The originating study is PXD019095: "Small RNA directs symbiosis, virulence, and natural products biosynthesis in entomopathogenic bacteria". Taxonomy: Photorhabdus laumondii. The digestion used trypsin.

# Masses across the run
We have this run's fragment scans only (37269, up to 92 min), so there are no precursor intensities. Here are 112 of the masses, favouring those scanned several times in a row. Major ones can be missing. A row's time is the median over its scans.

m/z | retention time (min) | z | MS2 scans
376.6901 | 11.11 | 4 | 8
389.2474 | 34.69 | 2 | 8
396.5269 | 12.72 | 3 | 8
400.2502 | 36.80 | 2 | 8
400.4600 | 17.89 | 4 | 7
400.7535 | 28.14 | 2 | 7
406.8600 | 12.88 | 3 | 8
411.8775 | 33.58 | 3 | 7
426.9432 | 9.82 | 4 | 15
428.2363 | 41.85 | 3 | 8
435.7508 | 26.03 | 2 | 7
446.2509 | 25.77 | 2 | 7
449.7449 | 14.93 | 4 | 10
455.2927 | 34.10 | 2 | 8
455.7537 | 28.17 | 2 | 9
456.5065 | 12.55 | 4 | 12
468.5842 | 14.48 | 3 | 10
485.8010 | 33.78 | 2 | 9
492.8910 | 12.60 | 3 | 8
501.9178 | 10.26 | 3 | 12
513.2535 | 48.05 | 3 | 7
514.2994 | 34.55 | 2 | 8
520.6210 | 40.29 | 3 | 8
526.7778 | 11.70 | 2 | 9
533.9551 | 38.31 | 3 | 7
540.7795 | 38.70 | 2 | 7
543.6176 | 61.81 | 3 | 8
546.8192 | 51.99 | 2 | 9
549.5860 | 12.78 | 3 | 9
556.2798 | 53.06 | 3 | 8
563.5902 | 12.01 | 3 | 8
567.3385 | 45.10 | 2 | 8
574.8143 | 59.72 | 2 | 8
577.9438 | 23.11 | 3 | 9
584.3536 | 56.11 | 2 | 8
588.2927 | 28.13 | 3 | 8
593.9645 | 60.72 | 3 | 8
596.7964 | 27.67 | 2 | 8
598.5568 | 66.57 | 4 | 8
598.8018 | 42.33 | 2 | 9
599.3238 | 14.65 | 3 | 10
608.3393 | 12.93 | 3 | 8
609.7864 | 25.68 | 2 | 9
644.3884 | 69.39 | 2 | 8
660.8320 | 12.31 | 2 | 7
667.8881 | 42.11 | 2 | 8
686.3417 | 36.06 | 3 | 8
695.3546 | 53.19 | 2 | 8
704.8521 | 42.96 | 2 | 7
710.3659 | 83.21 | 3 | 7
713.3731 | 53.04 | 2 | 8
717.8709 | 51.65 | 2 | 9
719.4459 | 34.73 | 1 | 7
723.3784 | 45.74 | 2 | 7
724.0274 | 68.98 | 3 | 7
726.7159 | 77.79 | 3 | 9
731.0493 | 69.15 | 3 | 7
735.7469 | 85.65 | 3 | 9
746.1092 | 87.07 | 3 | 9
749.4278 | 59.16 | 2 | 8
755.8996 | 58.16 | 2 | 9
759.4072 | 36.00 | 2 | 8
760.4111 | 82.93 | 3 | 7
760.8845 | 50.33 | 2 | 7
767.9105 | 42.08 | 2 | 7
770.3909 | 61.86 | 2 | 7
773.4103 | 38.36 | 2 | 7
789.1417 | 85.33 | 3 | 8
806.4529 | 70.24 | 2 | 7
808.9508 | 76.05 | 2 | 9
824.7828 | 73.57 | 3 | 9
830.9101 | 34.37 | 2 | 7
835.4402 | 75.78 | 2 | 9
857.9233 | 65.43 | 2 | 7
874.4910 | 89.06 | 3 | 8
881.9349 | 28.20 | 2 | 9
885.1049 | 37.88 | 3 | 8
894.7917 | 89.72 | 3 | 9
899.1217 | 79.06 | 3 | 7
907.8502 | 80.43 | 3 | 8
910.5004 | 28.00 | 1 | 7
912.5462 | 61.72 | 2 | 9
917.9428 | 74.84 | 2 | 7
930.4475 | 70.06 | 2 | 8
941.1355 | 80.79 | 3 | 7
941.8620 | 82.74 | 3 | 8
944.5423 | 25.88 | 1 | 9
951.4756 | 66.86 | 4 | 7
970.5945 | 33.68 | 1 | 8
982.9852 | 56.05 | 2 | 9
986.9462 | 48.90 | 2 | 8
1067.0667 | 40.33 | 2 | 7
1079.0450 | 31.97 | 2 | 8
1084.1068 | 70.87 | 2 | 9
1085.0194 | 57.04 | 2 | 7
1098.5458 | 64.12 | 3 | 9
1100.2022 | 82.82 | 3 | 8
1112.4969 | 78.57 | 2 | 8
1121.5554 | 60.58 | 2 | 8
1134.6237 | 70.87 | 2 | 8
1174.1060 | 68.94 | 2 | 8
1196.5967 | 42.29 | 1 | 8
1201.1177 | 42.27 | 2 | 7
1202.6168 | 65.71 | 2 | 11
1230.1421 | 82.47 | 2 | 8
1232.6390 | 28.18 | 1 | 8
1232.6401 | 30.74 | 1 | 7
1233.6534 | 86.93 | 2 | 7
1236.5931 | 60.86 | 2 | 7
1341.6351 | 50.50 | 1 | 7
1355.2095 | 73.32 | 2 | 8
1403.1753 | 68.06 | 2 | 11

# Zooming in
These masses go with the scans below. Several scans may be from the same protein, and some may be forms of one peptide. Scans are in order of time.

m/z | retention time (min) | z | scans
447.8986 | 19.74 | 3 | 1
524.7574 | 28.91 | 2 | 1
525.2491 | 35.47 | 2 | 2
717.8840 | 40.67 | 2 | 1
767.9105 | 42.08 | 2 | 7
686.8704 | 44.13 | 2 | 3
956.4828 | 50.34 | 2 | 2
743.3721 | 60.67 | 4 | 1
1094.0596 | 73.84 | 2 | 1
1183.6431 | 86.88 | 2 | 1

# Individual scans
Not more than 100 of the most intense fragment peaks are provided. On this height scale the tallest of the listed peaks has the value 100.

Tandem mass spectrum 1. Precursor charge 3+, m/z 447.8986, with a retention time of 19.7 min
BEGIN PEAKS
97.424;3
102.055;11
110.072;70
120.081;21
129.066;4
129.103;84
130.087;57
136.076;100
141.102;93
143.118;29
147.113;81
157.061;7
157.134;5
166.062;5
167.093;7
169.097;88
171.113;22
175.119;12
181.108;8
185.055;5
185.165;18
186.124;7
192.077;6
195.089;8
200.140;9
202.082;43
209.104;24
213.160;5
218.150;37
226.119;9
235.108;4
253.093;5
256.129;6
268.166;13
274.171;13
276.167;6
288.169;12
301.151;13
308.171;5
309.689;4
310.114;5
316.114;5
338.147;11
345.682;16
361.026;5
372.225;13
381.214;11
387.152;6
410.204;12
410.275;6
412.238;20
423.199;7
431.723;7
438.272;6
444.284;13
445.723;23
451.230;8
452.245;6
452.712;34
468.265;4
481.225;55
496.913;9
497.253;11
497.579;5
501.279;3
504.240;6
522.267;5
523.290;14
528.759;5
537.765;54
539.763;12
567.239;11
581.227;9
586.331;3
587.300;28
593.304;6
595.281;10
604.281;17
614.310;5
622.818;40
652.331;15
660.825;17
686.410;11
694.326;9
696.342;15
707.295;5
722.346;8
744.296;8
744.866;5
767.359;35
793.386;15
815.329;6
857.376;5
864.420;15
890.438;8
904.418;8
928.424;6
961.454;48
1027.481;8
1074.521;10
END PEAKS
Peak identities: no ion series assigned
Possible peptides: no peptide assigned

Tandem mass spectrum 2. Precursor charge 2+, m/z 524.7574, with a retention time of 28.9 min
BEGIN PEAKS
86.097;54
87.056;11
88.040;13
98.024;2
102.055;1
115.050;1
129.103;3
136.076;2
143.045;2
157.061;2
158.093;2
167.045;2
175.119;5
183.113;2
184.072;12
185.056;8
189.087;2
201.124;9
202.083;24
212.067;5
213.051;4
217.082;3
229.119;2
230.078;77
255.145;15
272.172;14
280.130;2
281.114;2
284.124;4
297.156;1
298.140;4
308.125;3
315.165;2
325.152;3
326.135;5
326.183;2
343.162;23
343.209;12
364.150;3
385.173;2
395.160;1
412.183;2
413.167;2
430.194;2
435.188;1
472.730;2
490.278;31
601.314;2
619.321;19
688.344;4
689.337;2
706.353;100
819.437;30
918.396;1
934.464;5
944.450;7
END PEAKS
Peak identities:
* 175.119 = y1
* 272.172 = y2
* 343.209 = y3
* 490.278 = y4
* 619.321 = y5
* 706.353 = y6
* 819.437 = y7
* 934.464 = y8
* 230.078 = b2
* 343.162 = b3
* 430.194 = b4
* 158.093 = y1-NH3
* 255.145 = y2-NH3
* 326.183 = y3-NH3
* 601.314 = y5-H2O
* 688.344 = y6-H2O
* 212.067 = b2-H2O
* 213.051 = b2-NH3
* 325.152 = b3-H2O
* 326.135 = b3-NH3
* 412.183 = b4-H2O
* 413.167 = b4-NH3
* 87.056 = a1
* 202.083 = a2
* 315.165 = a3
* 183.113 = int IS-H2O
* 189.087 = int SE-CO
* 201.124 = int IS
* 217.082 = int SE
* 229.119 = int DI
* 364.150 = int SEF
* 435.188 = int SEFA
* 86.097 = imm(L/I)
* 88.040 = imm(D)
* 102.055 = imm(E)
* 689.337 = y6-H2O isotope
Possible peptides:
- NDISEFAPR (confidence 99%)
Source protein: Polyribonucleotide nucleotidyltransferase (pnp, Q7MYZ0)

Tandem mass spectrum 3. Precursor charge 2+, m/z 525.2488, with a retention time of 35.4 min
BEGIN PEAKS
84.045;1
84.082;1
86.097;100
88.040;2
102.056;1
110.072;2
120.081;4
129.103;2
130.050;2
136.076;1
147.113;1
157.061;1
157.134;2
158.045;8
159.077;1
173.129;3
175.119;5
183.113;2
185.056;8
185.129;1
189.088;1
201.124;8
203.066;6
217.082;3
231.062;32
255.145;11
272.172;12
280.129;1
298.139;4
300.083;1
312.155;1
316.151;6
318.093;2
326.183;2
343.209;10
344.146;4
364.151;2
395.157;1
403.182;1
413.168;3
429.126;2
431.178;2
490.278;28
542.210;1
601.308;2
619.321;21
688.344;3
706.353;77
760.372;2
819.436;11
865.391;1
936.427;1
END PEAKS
Relative to scan 2, the neutral mass is about 0.98 Da heavier. Recurring here: that scan's y1, y2, y3, y4, y5, y6 and y7. Shifted by that mass: scan 2's b2 to 231.062, b3 to 344.146, b4 to 431.178.
Peak identities:
* 175.119 = y1
* 272.172 = y2
* 343.209 = y3
* 490.278 = y4
* 619.321 = y5
* 706.353 = y6
* 819.436 = y7
* 231.062 = b2
* 344.146 = b3
* 431.178 = b4
* 255.145 = y2-NH3
* 326.183 = y3-NH3
* 601.308 = y5-H2O
* 688.344 = y6-H2O
* 413.168 = b4-H2O
* 542.210 = b5-H2O
* 88.040 = a1
* 203.066 = a2
* 316.151 = a3
* 403.182 = a4
* 173.129 = int IS-CO
* 183.113 = int IS-H2O
* 189.088 = int SE-CO
* 201.124 = int IS
* 217.082 = int SE
* 364.151 = int SEF
* 84.045 = imm(E-H2O)
* 86.097 = imm(L/I)
* 102.056 = imm(E)
* 120.081 = imm(F)
Possible peptides:
- N(deam)DISEFAPR (confidence 99%)
Source protein: Polyribonucleotide nucleotidyltransferase (pnp, Q7MYZ0)

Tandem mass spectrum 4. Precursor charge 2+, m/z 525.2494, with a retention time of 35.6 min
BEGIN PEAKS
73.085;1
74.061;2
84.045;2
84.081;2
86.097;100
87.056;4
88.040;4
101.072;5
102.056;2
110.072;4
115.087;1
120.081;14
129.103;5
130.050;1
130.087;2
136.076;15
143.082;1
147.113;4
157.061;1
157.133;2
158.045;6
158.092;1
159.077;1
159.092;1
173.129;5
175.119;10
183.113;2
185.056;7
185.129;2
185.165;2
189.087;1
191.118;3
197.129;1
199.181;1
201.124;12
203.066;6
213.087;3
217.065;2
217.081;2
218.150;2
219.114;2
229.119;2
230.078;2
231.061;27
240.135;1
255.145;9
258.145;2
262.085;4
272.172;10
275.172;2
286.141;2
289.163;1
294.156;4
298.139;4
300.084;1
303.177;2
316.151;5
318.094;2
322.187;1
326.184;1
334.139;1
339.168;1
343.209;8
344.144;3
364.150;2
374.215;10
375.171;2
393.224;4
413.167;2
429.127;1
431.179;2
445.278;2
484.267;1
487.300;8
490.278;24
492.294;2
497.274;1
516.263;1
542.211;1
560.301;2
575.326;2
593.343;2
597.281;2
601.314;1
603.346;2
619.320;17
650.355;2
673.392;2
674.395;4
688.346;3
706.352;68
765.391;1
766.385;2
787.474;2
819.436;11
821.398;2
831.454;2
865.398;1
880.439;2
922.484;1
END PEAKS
Same precursor as scan 3 and at about the same time. Shared peaks include that scan's b4, y1, y2, y3, y4, y5, y6 and y7.
Peak identities:
* 175.119 = y1
* 272.172 = y2
* 343.209 = y3
* 490.278 = y4
* 619.320 = y5
* 706.352 = y6
* 819.436 = y7
* 231.061 = b2
* 344.144 = b3
* 431.179 = b4
* 158.092 = y1-NH3
* 255.145 = y2-NH3
* 326.184 = y3-NH3
* 601.314 = y5-H2O
* 688.346 = y6-H2O
* 413.167 = b4-H2O
* 542.211 = b5-H2O
* 88.040 = a1
* 203.066 = a2
* 316.151 = a3
* 173.129 = int IS-CO
* 183.113 = int IS-H2O
* 189.087 = int SE-CO
* 191.118 = int FA-CO
* 201.124 = int IS
* 217.081 = int SE
* 219.114 = int FA
* 229.119 = int DI
* 364.150 = int SEF
* 84.045 = imm(E-H2O)
* 86.097 = imm(L/I)
* 102.056 = imm(E)
* 120.081 = imm(F)
Possible peptides:
- N(deam)DISEFAPR (confidence 99%)
Source protein: Polyribonucleotide nucleotidyltransferase (pnp, Q7MYZ0)

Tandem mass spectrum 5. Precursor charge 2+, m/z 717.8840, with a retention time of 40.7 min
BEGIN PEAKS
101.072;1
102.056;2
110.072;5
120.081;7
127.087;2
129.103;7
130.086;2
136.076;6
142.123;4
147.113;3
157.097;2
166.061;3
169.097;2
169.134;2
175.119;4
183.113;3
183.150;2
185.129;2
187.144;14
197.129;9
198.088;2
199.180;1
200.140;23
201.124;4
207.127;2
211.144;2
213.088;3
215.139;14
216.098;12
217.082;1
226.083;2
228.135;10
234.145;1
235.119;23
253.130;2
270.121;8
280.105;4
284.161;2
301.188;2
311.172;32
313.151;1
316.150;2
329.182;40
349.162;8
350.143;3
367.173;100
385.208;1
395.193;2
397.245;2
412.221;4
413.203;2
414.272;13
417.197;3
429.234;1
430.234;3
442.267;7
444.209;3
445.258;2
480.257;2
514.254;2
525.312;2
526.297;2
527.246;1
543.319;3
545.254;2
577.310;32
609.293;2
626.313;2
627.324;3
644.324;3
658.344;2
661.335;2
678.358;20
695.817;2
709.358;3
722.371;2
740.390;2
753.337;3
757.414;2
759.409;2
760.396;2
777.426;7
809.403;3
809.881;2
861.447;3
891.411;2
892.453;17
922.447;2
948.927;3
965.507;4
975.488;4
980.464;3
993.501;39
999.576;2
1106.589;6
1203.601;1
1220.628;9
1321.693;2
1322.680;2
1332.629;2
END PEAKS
Peak identities: no ion series assigned
Possible peptides: unknown

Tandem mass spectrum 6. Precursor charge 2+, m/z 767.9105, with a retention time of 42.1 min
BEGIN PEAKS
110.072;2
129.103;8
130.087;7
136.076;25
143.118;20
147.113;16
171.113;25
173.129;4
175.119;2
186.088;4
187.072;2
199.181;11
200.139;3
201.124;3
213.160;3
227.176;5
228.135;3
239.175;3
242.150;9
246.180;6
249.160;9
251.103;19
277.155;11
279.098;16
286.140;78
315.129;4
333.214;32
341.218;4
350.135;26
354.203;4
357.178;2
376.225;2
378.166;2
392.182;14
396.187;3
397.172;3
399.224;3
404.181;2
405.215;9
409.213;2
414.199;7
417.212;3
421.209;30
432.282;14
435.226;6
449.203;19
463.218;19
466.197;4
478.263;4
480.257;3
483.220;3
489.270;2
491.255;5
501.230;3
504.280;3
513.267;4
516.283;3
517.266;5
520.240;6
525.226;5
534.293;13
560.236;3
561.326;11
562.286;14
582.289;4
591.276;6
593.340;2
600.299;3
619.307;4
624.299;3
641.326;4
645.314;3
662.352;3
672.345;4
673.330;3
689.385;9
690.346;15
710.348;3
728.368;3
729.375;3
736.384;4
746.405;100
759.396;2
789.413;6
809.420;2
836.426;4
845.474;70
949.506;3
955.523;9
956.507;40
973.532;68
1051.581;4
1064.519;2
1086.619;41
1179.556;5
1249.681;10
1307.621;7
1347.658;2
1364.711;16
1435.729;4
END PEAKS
Peak identities:
* 147.113 = y1
* 246.180 = y2
* 333.214 = y3
* 432.282 = y4
* 561.326 = y5
* 689.385 = y6
* 746.405 = y7
* 845.474 = y8
* 973.532 = y9
* 1086.619 = y10
* 1249.681 = y11
* 1364.711 = y12
* 171.113 = b2
* 286.140 = b3
* 449.203 = b4
* 562.286 = b5
* 690.346 = b6
* 789.413 = b7
* 129.103 = y1-H2O
* 130.087 = y1-NH3
* 729.375 = y7-NH3
* 955.523 = y9-H2O
* 478.263 = y9-H2O^2
* 143.118 = a2
* 421.209 = a4
* 534.293 = a5
* 662.352 = a6
* 759.396 = p-NH3^2
* 186.088 = int GQ
* 187.072 = int AD
* 200.139 = int QV-CO
* 228.135 = int QV
* 242.150 = int LQ
* 249.160 = int YL-CO
* 251.103 = int DY-CO
* 277.155 = int YL
* 279.098 = int DY
* 315.129 = int GQE
* 341.218 = int LQV
* 350.135 = int ADY
* 357.178 = int QEV
* 392.182 = int DYL
* 405.215 = int YLQ
* 414.199 = int VGQE
* 463.218 = int ADYL
* 504.280 = int YLQV
* 520.240 = int DYLQ
* 136.076 = imm(Y)
Possible peptides:
- VADYLQVGQEVSVK (confidence 99%)
Source protein: Polyribonucleotide nucleotidyltransferase (pnp, Q7MYZ0)

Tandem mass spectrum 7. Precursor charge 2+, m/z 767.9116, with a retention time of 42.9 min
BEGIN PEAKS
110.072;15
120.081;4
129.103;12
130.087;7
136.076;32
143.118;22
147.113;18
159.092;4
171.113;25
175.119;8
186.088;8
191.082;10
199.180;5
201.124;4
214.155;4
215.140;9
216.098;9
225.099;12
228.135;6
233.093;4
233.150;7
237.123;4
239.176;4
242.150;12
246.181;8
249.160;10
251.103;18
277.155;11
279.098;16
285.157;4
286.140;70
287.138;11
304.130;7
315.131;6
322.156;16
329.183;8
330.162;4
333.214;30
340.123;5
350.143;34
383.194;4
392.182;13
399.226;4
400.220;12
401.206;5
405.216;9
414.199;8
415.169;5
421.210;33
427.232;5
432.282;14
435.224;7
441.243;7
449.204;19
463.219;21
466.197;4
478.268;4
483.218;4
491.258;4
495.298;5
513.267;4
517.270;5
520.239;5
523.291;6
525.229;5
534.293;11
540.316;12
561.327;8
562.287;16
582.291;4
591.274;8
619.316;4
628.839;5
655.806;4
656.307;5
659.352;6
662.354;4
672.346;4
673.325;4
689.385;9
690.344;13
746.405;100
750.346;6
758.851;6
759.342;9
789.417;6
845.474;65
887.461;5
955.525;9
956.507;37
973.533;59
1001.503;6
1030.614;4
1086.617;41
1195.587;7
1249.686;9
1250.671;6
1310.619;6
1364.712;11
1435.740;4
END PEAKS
The same precursor as scan 6. Recurring here: scan 6's y5, y6, y7, y8, y9, y10, y11 and y12.
Peak identities:
* 147.113 = y1
* 246.181 = y2
* 333.214 = y3
* 432.282 = y4
* 561.327 = y5
* 689.385 = y6
* 746.405 = y7
* 845.474 = y8
* 973.533 = y9
* 1086.617 = y10
* 1249.686 = y11
* 1364.712 = y12
* 1435.740 = y13
* 171.113 = b2
* 286.140 = b3
* 449.204 = b4
* 562.287 = b5
* 690.344 = b6
* 789.417 = b7
* 129.103 = y1-H2O
* 130.087 = y1-NH3
* 955.525 = y9-H2O
* 478.268 = y9-H2O^2
* 673.325 = b6-NH3
* 143.118 = a2
* 421.210 = a4
* 534.293 = a5
* 662.354 = a6
* 186.088 = int GQ
* 214.155 = int LQ-CO
* 228.135 = int QV
* 242.150 = int LQ
* 249.160 = int YL-CO
* 251.103 = int DY-CO
* 277.155 = int YL
* 279.098 = int DY
* 285.157 = int QVG
* 315.131 = int GQE
* 392.182 = int DYL
* 405.216 = int YLQ
* 414.199 = int VGQE
* 463.219 = int ADYL
* 520.239 = int DYLQ
* 136.076 = imm(Y)
* 287.138 = b3 isotope
* 1250.671 = y11 isotope
Possible peptides:
- VADYLQVGQEVSVK (confidence 99%)
Source protein: Polyribonucleotide nucleotidyltransferase (pnp, Q7MYZ0)

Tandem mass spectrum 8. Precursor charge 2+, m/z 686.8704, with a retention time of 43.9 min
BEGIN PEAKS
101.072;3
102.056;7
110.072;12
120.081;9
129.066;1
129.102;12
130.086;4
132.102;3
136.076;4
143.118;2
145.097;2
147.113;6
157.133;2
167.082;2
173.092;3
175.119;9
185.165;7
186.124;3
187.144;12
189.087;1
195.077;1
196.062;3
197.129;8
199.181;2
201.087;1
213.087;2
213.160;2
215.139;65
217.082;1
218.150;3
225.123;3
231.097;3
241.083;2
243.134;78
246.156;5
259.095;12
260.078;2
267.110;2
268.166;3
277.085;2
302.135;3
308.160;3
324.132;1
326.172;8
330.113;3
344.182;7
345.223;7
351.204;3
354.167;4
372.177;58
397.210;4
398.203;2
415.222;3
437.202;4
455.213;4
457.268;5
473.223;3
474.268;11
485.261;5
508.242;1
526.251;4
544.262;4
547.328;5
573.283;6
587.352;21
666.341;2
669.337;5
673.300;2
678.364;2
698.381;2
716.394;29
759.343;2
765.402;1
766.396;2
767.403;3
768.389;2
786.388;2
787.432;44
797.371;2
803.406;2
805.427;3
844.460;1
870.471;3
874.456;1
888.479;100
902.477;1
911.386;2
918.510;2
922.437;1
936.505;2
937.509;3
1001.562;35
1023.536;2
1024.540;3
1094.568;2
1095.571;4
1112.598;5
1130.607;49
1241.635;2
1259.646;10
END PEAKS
Peak identities:
* 175.119 = y1
* 246.156 = y2
* 345.223 = y3
* 474.268 = y4
* 587.352 = y5
* 716.394 = y6
* 787.432 = y7
* 888.479 = y8
* 1001.562 = y9
* 1130.607 = y10
* 1259.646 = y11
* 243.134 = b2
* 372.177 = b3
* 485.261 = b4
* 786.388 = b7
* 698.381 = y6-H2O
* 870.471 = y8-H2O
* 1112.598 = y10-H2O
* 1241.635 = y11-H2O
* 225.123 = b2-H2O
* 354.167 = b3-H2O
* 215.139 = a2
* 344.182 = a3
* 457.268 = a4
* 145.097 = int TA-CO
* 173.092 = int TA
* 201.087 = int AE
* 231.097 = int EE-CO
* 241.083 = int EE-H2O
* 259.095 = int EE
* 302.135 = int TAE
* 415.222 = int EITA
* 473.223 = int EEIT
* 102.056 = imm(E)
Possible peptides:
- IEEITAEIEVAR (confidence 99%)
Source protein: Polyribonucleotide nucleotidyltransferase (pnp, Q7MYZ0)

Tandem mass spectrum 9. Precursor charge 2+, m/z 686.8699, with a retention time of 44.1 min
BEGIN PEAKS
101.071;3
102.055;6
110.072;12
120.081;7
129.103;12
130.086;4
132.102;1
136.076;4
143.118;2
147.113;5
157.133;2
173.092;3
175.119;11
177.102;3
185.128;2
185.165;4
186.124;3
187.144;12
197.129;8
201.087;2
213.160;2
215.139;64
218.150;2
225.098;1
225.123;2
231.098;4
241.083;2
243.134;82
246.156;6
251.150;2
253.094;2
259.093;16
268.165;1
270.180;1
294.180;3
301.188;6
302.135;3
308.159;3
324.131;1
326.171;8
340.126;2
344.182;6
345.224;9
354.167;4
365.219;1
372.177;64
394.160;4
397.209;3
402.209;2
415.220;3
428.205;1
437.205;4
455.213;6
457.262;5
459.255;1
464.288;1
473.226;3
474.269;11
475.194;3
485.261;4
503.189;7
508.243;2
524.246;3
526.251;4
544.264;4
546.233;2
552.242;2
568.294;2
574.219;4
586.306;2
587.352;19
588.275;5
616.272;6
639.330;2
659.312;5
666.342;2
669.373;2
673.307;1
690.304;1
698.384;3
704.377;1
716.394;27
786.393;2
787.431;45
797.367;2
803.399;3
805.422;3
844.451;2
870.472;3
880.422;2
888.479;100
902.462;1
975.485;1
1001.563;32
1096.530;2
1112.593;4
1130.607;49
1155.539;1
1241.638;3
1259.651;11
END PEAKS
Same precursor as scan 8 and at about the same time. The peaks in common include that scan's y4, y5, y6, y7, y8, y9, y10 and y11.
Peak identities:
* 175.119 = y1
* 246.156 = y2
* 345.224 = y3
* 474.269 = y4
* 587.352 = y5
* 716.394 = y6
* 787.431 = y7
* 888.479 = y8
* 1001.563 = y9
* 1130.607 = y10
* 1259.651 = y11
* 243.134 = b2
* 372.177 = b3
* 485.261 = b4
* 586.306 = b5
* 786.393 = b7
* 698.384 = y6-H2O
* 870.472 = y8-H2O
* 1112.593 = y10-H2O
* 1241.638 = y11-H2O
* 225.123 = b2-H2O
* 354.167 = b3-H2O
* 568.294 = b5-H2O
* 639.330 = b6-H2O
* 215.139 = a2
* 344.182 = a3
* 457.262 = a4
* 173.092 = int TA
* 201.087 = int AE
* 231.098 = int EE-CO
* 241.083 = int EE-H2O
* 259.093 = int EE
* 302.135 = int TAE
* 415.220 = int EITA
* 473.226 = int EEIT
* 102.055 = imm(E)
Possible peptides:
- IEEITAEIEVAR (confidence 99%)
Source protein: Polyribonucleotide nucleotidyltransferase (pnp, Q7MYZ0)

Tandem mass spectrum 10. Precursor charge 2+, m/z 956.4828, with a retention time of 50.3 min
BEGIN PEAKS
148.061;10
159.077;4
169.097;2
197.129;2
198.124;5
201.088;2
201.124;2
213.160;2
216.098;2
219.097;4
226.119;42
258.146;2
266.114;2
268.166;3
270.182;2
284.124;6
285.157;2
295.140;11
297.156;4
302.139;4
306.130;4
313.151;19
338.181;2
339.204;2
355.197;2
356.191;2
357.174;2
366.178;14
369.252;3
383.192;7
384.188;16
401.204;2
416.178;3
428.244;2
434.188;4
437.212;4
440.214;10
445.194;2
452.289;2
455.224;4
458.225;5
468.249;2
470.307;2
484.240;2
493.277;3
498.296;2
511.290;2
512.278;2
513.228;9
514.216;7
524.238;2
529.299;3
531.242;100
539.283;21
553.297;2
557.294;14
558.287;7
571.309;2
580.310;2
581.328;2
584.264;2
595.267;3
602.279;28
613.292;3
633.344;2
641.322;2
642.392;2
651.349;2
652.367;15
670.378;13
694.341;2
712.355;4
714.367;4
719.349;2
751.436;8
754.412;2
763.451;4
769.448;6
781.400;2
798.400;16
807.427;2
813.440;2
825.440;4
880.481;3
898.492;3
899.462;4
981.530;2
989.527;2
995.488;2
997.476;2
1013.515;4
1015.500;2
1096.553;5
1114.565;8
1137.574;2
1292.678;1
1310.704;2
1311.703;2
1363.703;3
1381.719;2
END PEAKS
Peak identities:
* 148.061 = y1
* 219.097 = y2
* 306.130 = y3
* 434.188 = y4
* 531.242 = y5
* 602.279 = y6
* 798.400 = y8
* 201.088 = b2
* 401.204 = b4
* 458.225 = b5
* 557.294 = b6
* 670.378 = b7
* 769.448 = b8
* 898.492 = b9
* 1013.515 = b10
* 1114.565 = b11
* 1381.719 = b14
* 416.178 = y4-H2O
* 513.228 = y5-H2O
* 514.216 = y5-NH3
* 584.264 = y6-H2O
* 284.124 = b3-H2O
* 383.192 = b4-H2O
* 440.214 = b5-H2O
* 539.283 = b6-H2O
* 652.367 = b7-H2O
* 751.436 = b8-H2O
* 880.481 = b9-H2O
* 1096.553 = b11-H2O
* 1292.678 = b13-H2O
* 1363.703 = b14-H2O
* 529.299 = a6
* 642.392 = a7
* 159.077 = int SA
* 169.097 = int AP
* 197.129 = int PV
* 198.124 = int PQ-CO
* 201.124 = int TV
* 213.160 = int VI
* 216.098 = int QS
* 226.119 = int PQ
* 258.146 = int TVG
* 268.166 = int PVA
* 270.182 = int GVI
* 295.140 = int PQS-H2O
* 297.156 = int APQ
* 313.151 = int PQS
* 369.252 = int VGVI
* 384.188 = int APQS
* 445.194 = int VEDT
* 493.277 = int PVAPQ
* 580.310 = int PVAPQS
Possible peptides:
- EATVGVIVEDTPVAPQSAE (confidence 99%)
Source protein: Polyribonucleotide nucleotidyltransferase (pnp, Q7MYZ0)

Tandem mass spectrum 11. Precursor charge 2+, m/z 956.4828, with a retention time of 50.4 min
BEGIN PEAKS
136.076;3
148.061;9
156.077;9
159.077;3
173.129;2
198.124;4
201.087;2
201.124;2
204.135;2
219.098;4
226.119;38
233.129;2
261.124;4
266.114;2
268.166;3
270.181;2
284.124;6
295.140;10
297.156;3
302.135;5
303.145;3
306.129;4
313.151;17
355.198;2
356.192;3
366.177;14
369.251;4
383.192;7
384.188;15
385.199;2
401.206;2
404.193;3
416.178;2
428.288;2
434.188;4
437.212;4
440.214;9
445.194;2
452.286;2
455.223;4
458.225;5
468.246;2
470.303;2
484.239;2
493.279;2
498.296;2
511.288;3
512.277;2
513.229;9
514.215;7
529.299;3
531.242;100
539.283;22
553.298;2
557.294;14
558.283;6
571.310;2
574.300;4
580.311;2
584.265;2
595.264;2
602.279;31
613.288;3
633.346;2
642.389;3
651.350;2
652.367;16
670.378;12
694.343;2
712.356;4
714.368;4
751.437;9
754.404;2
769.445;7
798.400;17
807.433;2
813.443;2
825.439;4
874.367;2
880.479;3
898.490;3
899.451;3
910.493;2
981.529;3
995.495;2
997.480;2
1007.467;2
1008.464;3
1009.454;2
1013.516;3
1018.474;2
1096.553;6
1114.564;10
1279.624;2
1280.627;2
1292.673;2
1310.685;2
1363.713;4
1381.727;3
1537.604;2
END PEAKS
Same precursor as scan 10 and at about the same time. Shared peaks include that scan's b14, y1, y2, y3, y4, y5, y6 and y8.
Peak identities:
* 148.061 = y1
* 219.098 = y2
* 306.129 = y3
* 434.188 = y4
* 531.242 = y5
* 602.279 = y6
* 798.400 = y8
* 899.451 = y9
* 201.087 = b2
* 302.135 = b3
* 401.206 = b4
* 458.225 = b5
* 557.294 = b6
* 670.378 = b7
* 769.445 = b8
* 898.490 = b9
* 1013.516 = b10
* 1114.564 = b11
* 1310.685 = b13
* 1381.727 = b14
* 416.178 = y4-H2O
* 513.229 = y5-H2O
* 514.215 = y5-NH3
* 584.265 = y6-H2O
* 284.124 = b3-H2O
* 383.192 = b4-H2O
* 440.214 = b5-H2O
* 539.283 = b6-H2O
* 652.367 = b7-H2O
* 751.437 = b8-H2O
* 880.479 = b9-H2O
* 1096.553 = b11-H2O
* 1292.673 = b13-H2O
* 1363.713 = b14-H2O
* 529.299 = a6
* 642.389 = a7
* 159.077 = int SA
* 173.129 = int TV-CO
* 198.124 = int PQ-CO
* 201.124 = int TV
* 226.119 = int PQ
* 268.166 = int PVA
* 270.181 = int GVI
* 295.140 = int PQS-H2O
* 297.156 = int APQ
* 313.151 = int PQS
* 369.251 = int VGVI
* 384.188 = int APQS
* 445.194 = int VEDT
* 493.279 = int PVAPQ
* 580.311 = int PVAPQS
Possible peptides:
- EATVGVIVEDTPVAPQSAE (confidence 99%)
Source protein: Polyribonucleotide nucleotidyltransferase (pnp, Q7MYZ0)

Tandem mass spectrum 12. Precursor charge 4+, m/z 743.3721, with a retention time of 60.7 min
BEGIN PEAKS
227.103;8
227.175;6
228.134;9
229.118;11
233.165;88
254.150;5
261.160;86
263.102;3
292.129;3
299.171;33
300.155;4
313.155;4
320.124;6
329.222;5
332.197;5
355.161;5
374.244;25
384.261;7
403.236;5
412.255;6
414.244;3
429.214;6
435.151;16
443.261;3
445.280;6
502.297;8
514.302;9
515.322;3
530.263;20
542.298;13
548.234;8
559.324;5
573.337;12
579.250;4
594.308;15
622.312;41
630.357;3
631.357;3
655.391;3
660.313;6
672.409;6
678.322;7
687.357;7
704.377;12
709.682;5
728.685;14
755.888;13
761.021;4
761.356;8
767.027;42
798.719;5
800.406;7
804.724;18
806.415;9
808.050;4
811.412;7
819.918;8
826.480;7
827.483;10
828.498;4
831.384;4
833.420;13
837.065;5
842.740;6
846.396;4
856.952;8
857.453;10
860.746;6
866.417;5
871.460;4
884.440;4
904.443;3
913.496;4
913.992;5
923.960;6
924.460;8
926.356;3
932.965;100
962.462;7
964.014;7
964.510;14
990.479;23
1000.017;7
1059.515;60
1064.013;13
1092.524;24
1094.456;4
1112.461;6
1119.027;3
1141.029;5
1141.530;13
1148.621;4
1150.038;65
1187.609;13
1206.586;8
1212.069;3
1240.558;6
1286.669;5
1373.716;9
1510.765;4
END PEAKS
Peak identities: no ion series assigned
Possible peptides: none found

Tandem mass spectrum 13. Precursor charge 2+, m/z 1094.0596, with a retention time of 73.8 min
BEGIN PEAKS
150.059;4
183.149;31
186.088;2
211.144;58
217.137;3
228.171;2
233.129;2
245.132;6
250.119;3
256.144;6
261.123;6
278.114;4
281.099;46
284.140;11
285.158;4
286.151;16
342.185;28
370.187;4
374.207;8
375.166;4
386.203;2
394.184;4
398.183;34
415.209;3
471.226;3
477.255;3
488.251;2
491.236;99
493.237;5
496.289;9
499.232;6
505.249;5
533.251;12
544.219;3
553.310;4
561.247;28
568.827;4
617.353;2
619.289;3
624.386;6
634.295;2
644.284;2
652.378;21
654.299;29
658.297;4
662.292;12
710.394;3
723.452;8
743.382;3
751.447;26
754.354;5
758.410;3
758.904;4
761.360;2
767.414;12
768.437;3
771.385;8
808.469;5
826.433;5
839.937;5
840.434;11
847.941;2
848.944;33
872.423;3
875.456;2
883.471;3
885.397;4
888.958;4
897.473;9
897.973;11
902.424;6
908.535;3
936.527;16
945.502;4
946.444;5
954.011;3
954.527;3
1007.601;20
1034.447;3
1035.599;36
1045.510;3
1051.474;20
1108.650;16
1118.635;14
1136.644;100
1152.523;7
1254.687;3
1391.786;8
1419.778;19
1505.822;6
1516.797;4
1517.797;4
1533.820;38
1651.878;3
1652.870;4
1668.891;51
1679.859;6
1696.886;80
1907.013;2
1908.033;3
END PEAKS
Peak identities: no ion series assigned
Possible peptides: unknown

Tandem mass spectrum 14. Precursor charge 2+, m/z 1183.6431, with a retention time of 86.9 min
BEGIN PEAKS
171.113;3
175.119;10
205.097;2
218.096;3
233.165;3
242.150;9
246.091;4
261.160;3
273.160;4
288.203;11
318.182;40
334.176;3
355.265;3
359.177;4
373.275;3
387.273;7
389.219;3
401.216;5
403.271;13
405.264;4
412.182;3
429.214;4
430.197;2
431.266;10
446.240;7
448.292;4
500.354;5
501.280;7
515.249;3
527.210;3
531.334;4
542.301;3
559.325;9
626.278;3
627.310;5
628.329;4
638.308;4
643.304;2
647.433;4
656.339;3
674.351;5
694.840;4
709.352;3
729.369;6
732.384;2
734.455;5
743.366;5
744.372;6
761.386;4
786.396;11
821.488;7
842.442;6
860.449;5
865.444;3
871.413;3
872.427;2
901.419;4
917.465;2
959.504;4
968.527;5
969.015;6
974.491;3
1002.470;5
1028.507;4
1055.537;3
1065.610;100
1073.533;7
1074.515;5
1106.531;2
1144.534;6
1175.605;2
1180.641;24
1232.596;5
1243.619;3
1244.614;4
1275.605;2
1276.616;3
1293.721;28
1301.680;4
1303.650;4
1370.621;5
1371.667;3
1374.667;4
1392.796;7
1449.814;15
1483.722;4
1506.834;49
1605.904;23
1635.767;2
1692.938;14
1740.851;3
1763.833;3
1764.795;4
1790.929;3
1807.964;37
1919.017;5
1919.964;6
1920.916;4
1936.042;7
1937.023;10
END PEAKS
Peak identities: no ion series assigned
Possible peptides: no reliable match
Seems to contain ions of: LGFLQNSVGGVLDPFSSFLVLR (2+, m/z 1183.15): b2 171.113, y1 175.119, y2 288.203, b3 318.182, y3 387.273, b4 431.266, y4 500.354, b5 559.325, y5 647.433, y6 734.455, y7 821.488, y9 1065.610, y10 1180.641, y11 1293.721, y12 1392.796, y13 1449.814, y14 1506.834, y15 1605.904, y16 1692.938

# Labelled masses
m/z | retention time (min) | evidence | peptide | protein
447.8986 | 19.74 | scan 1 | unknown | -
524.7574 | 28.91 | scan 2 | NDISEFAPR | pnp
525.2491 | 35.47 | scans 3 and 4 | N(deam)DISEFAPR | pnp
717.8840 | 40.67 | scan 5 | unknown | -
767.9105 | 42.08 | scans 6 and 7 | VADYLQVGQEVSVK | pnp
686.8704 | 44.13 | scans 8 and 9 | IEEITAEIEVAR | pnp
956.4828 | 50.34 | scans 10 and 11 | EATVGVIVEDTPVAPQSAE | pnp
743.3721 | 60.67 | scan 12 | unknown | -
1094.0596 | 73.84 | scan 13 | unknown | -
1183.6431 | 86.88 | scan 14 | unknown | -

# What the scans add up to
- Scans 2, 3, 4, 6, 7, 8, 9, 10 and 11: 4 peptides of Polyribonucleotide nucleotidyltransferase (pnp, Q7MYZ0). These scans cover residues 546-554, 612-623, 662-675 and 691-709 of its 709 residues.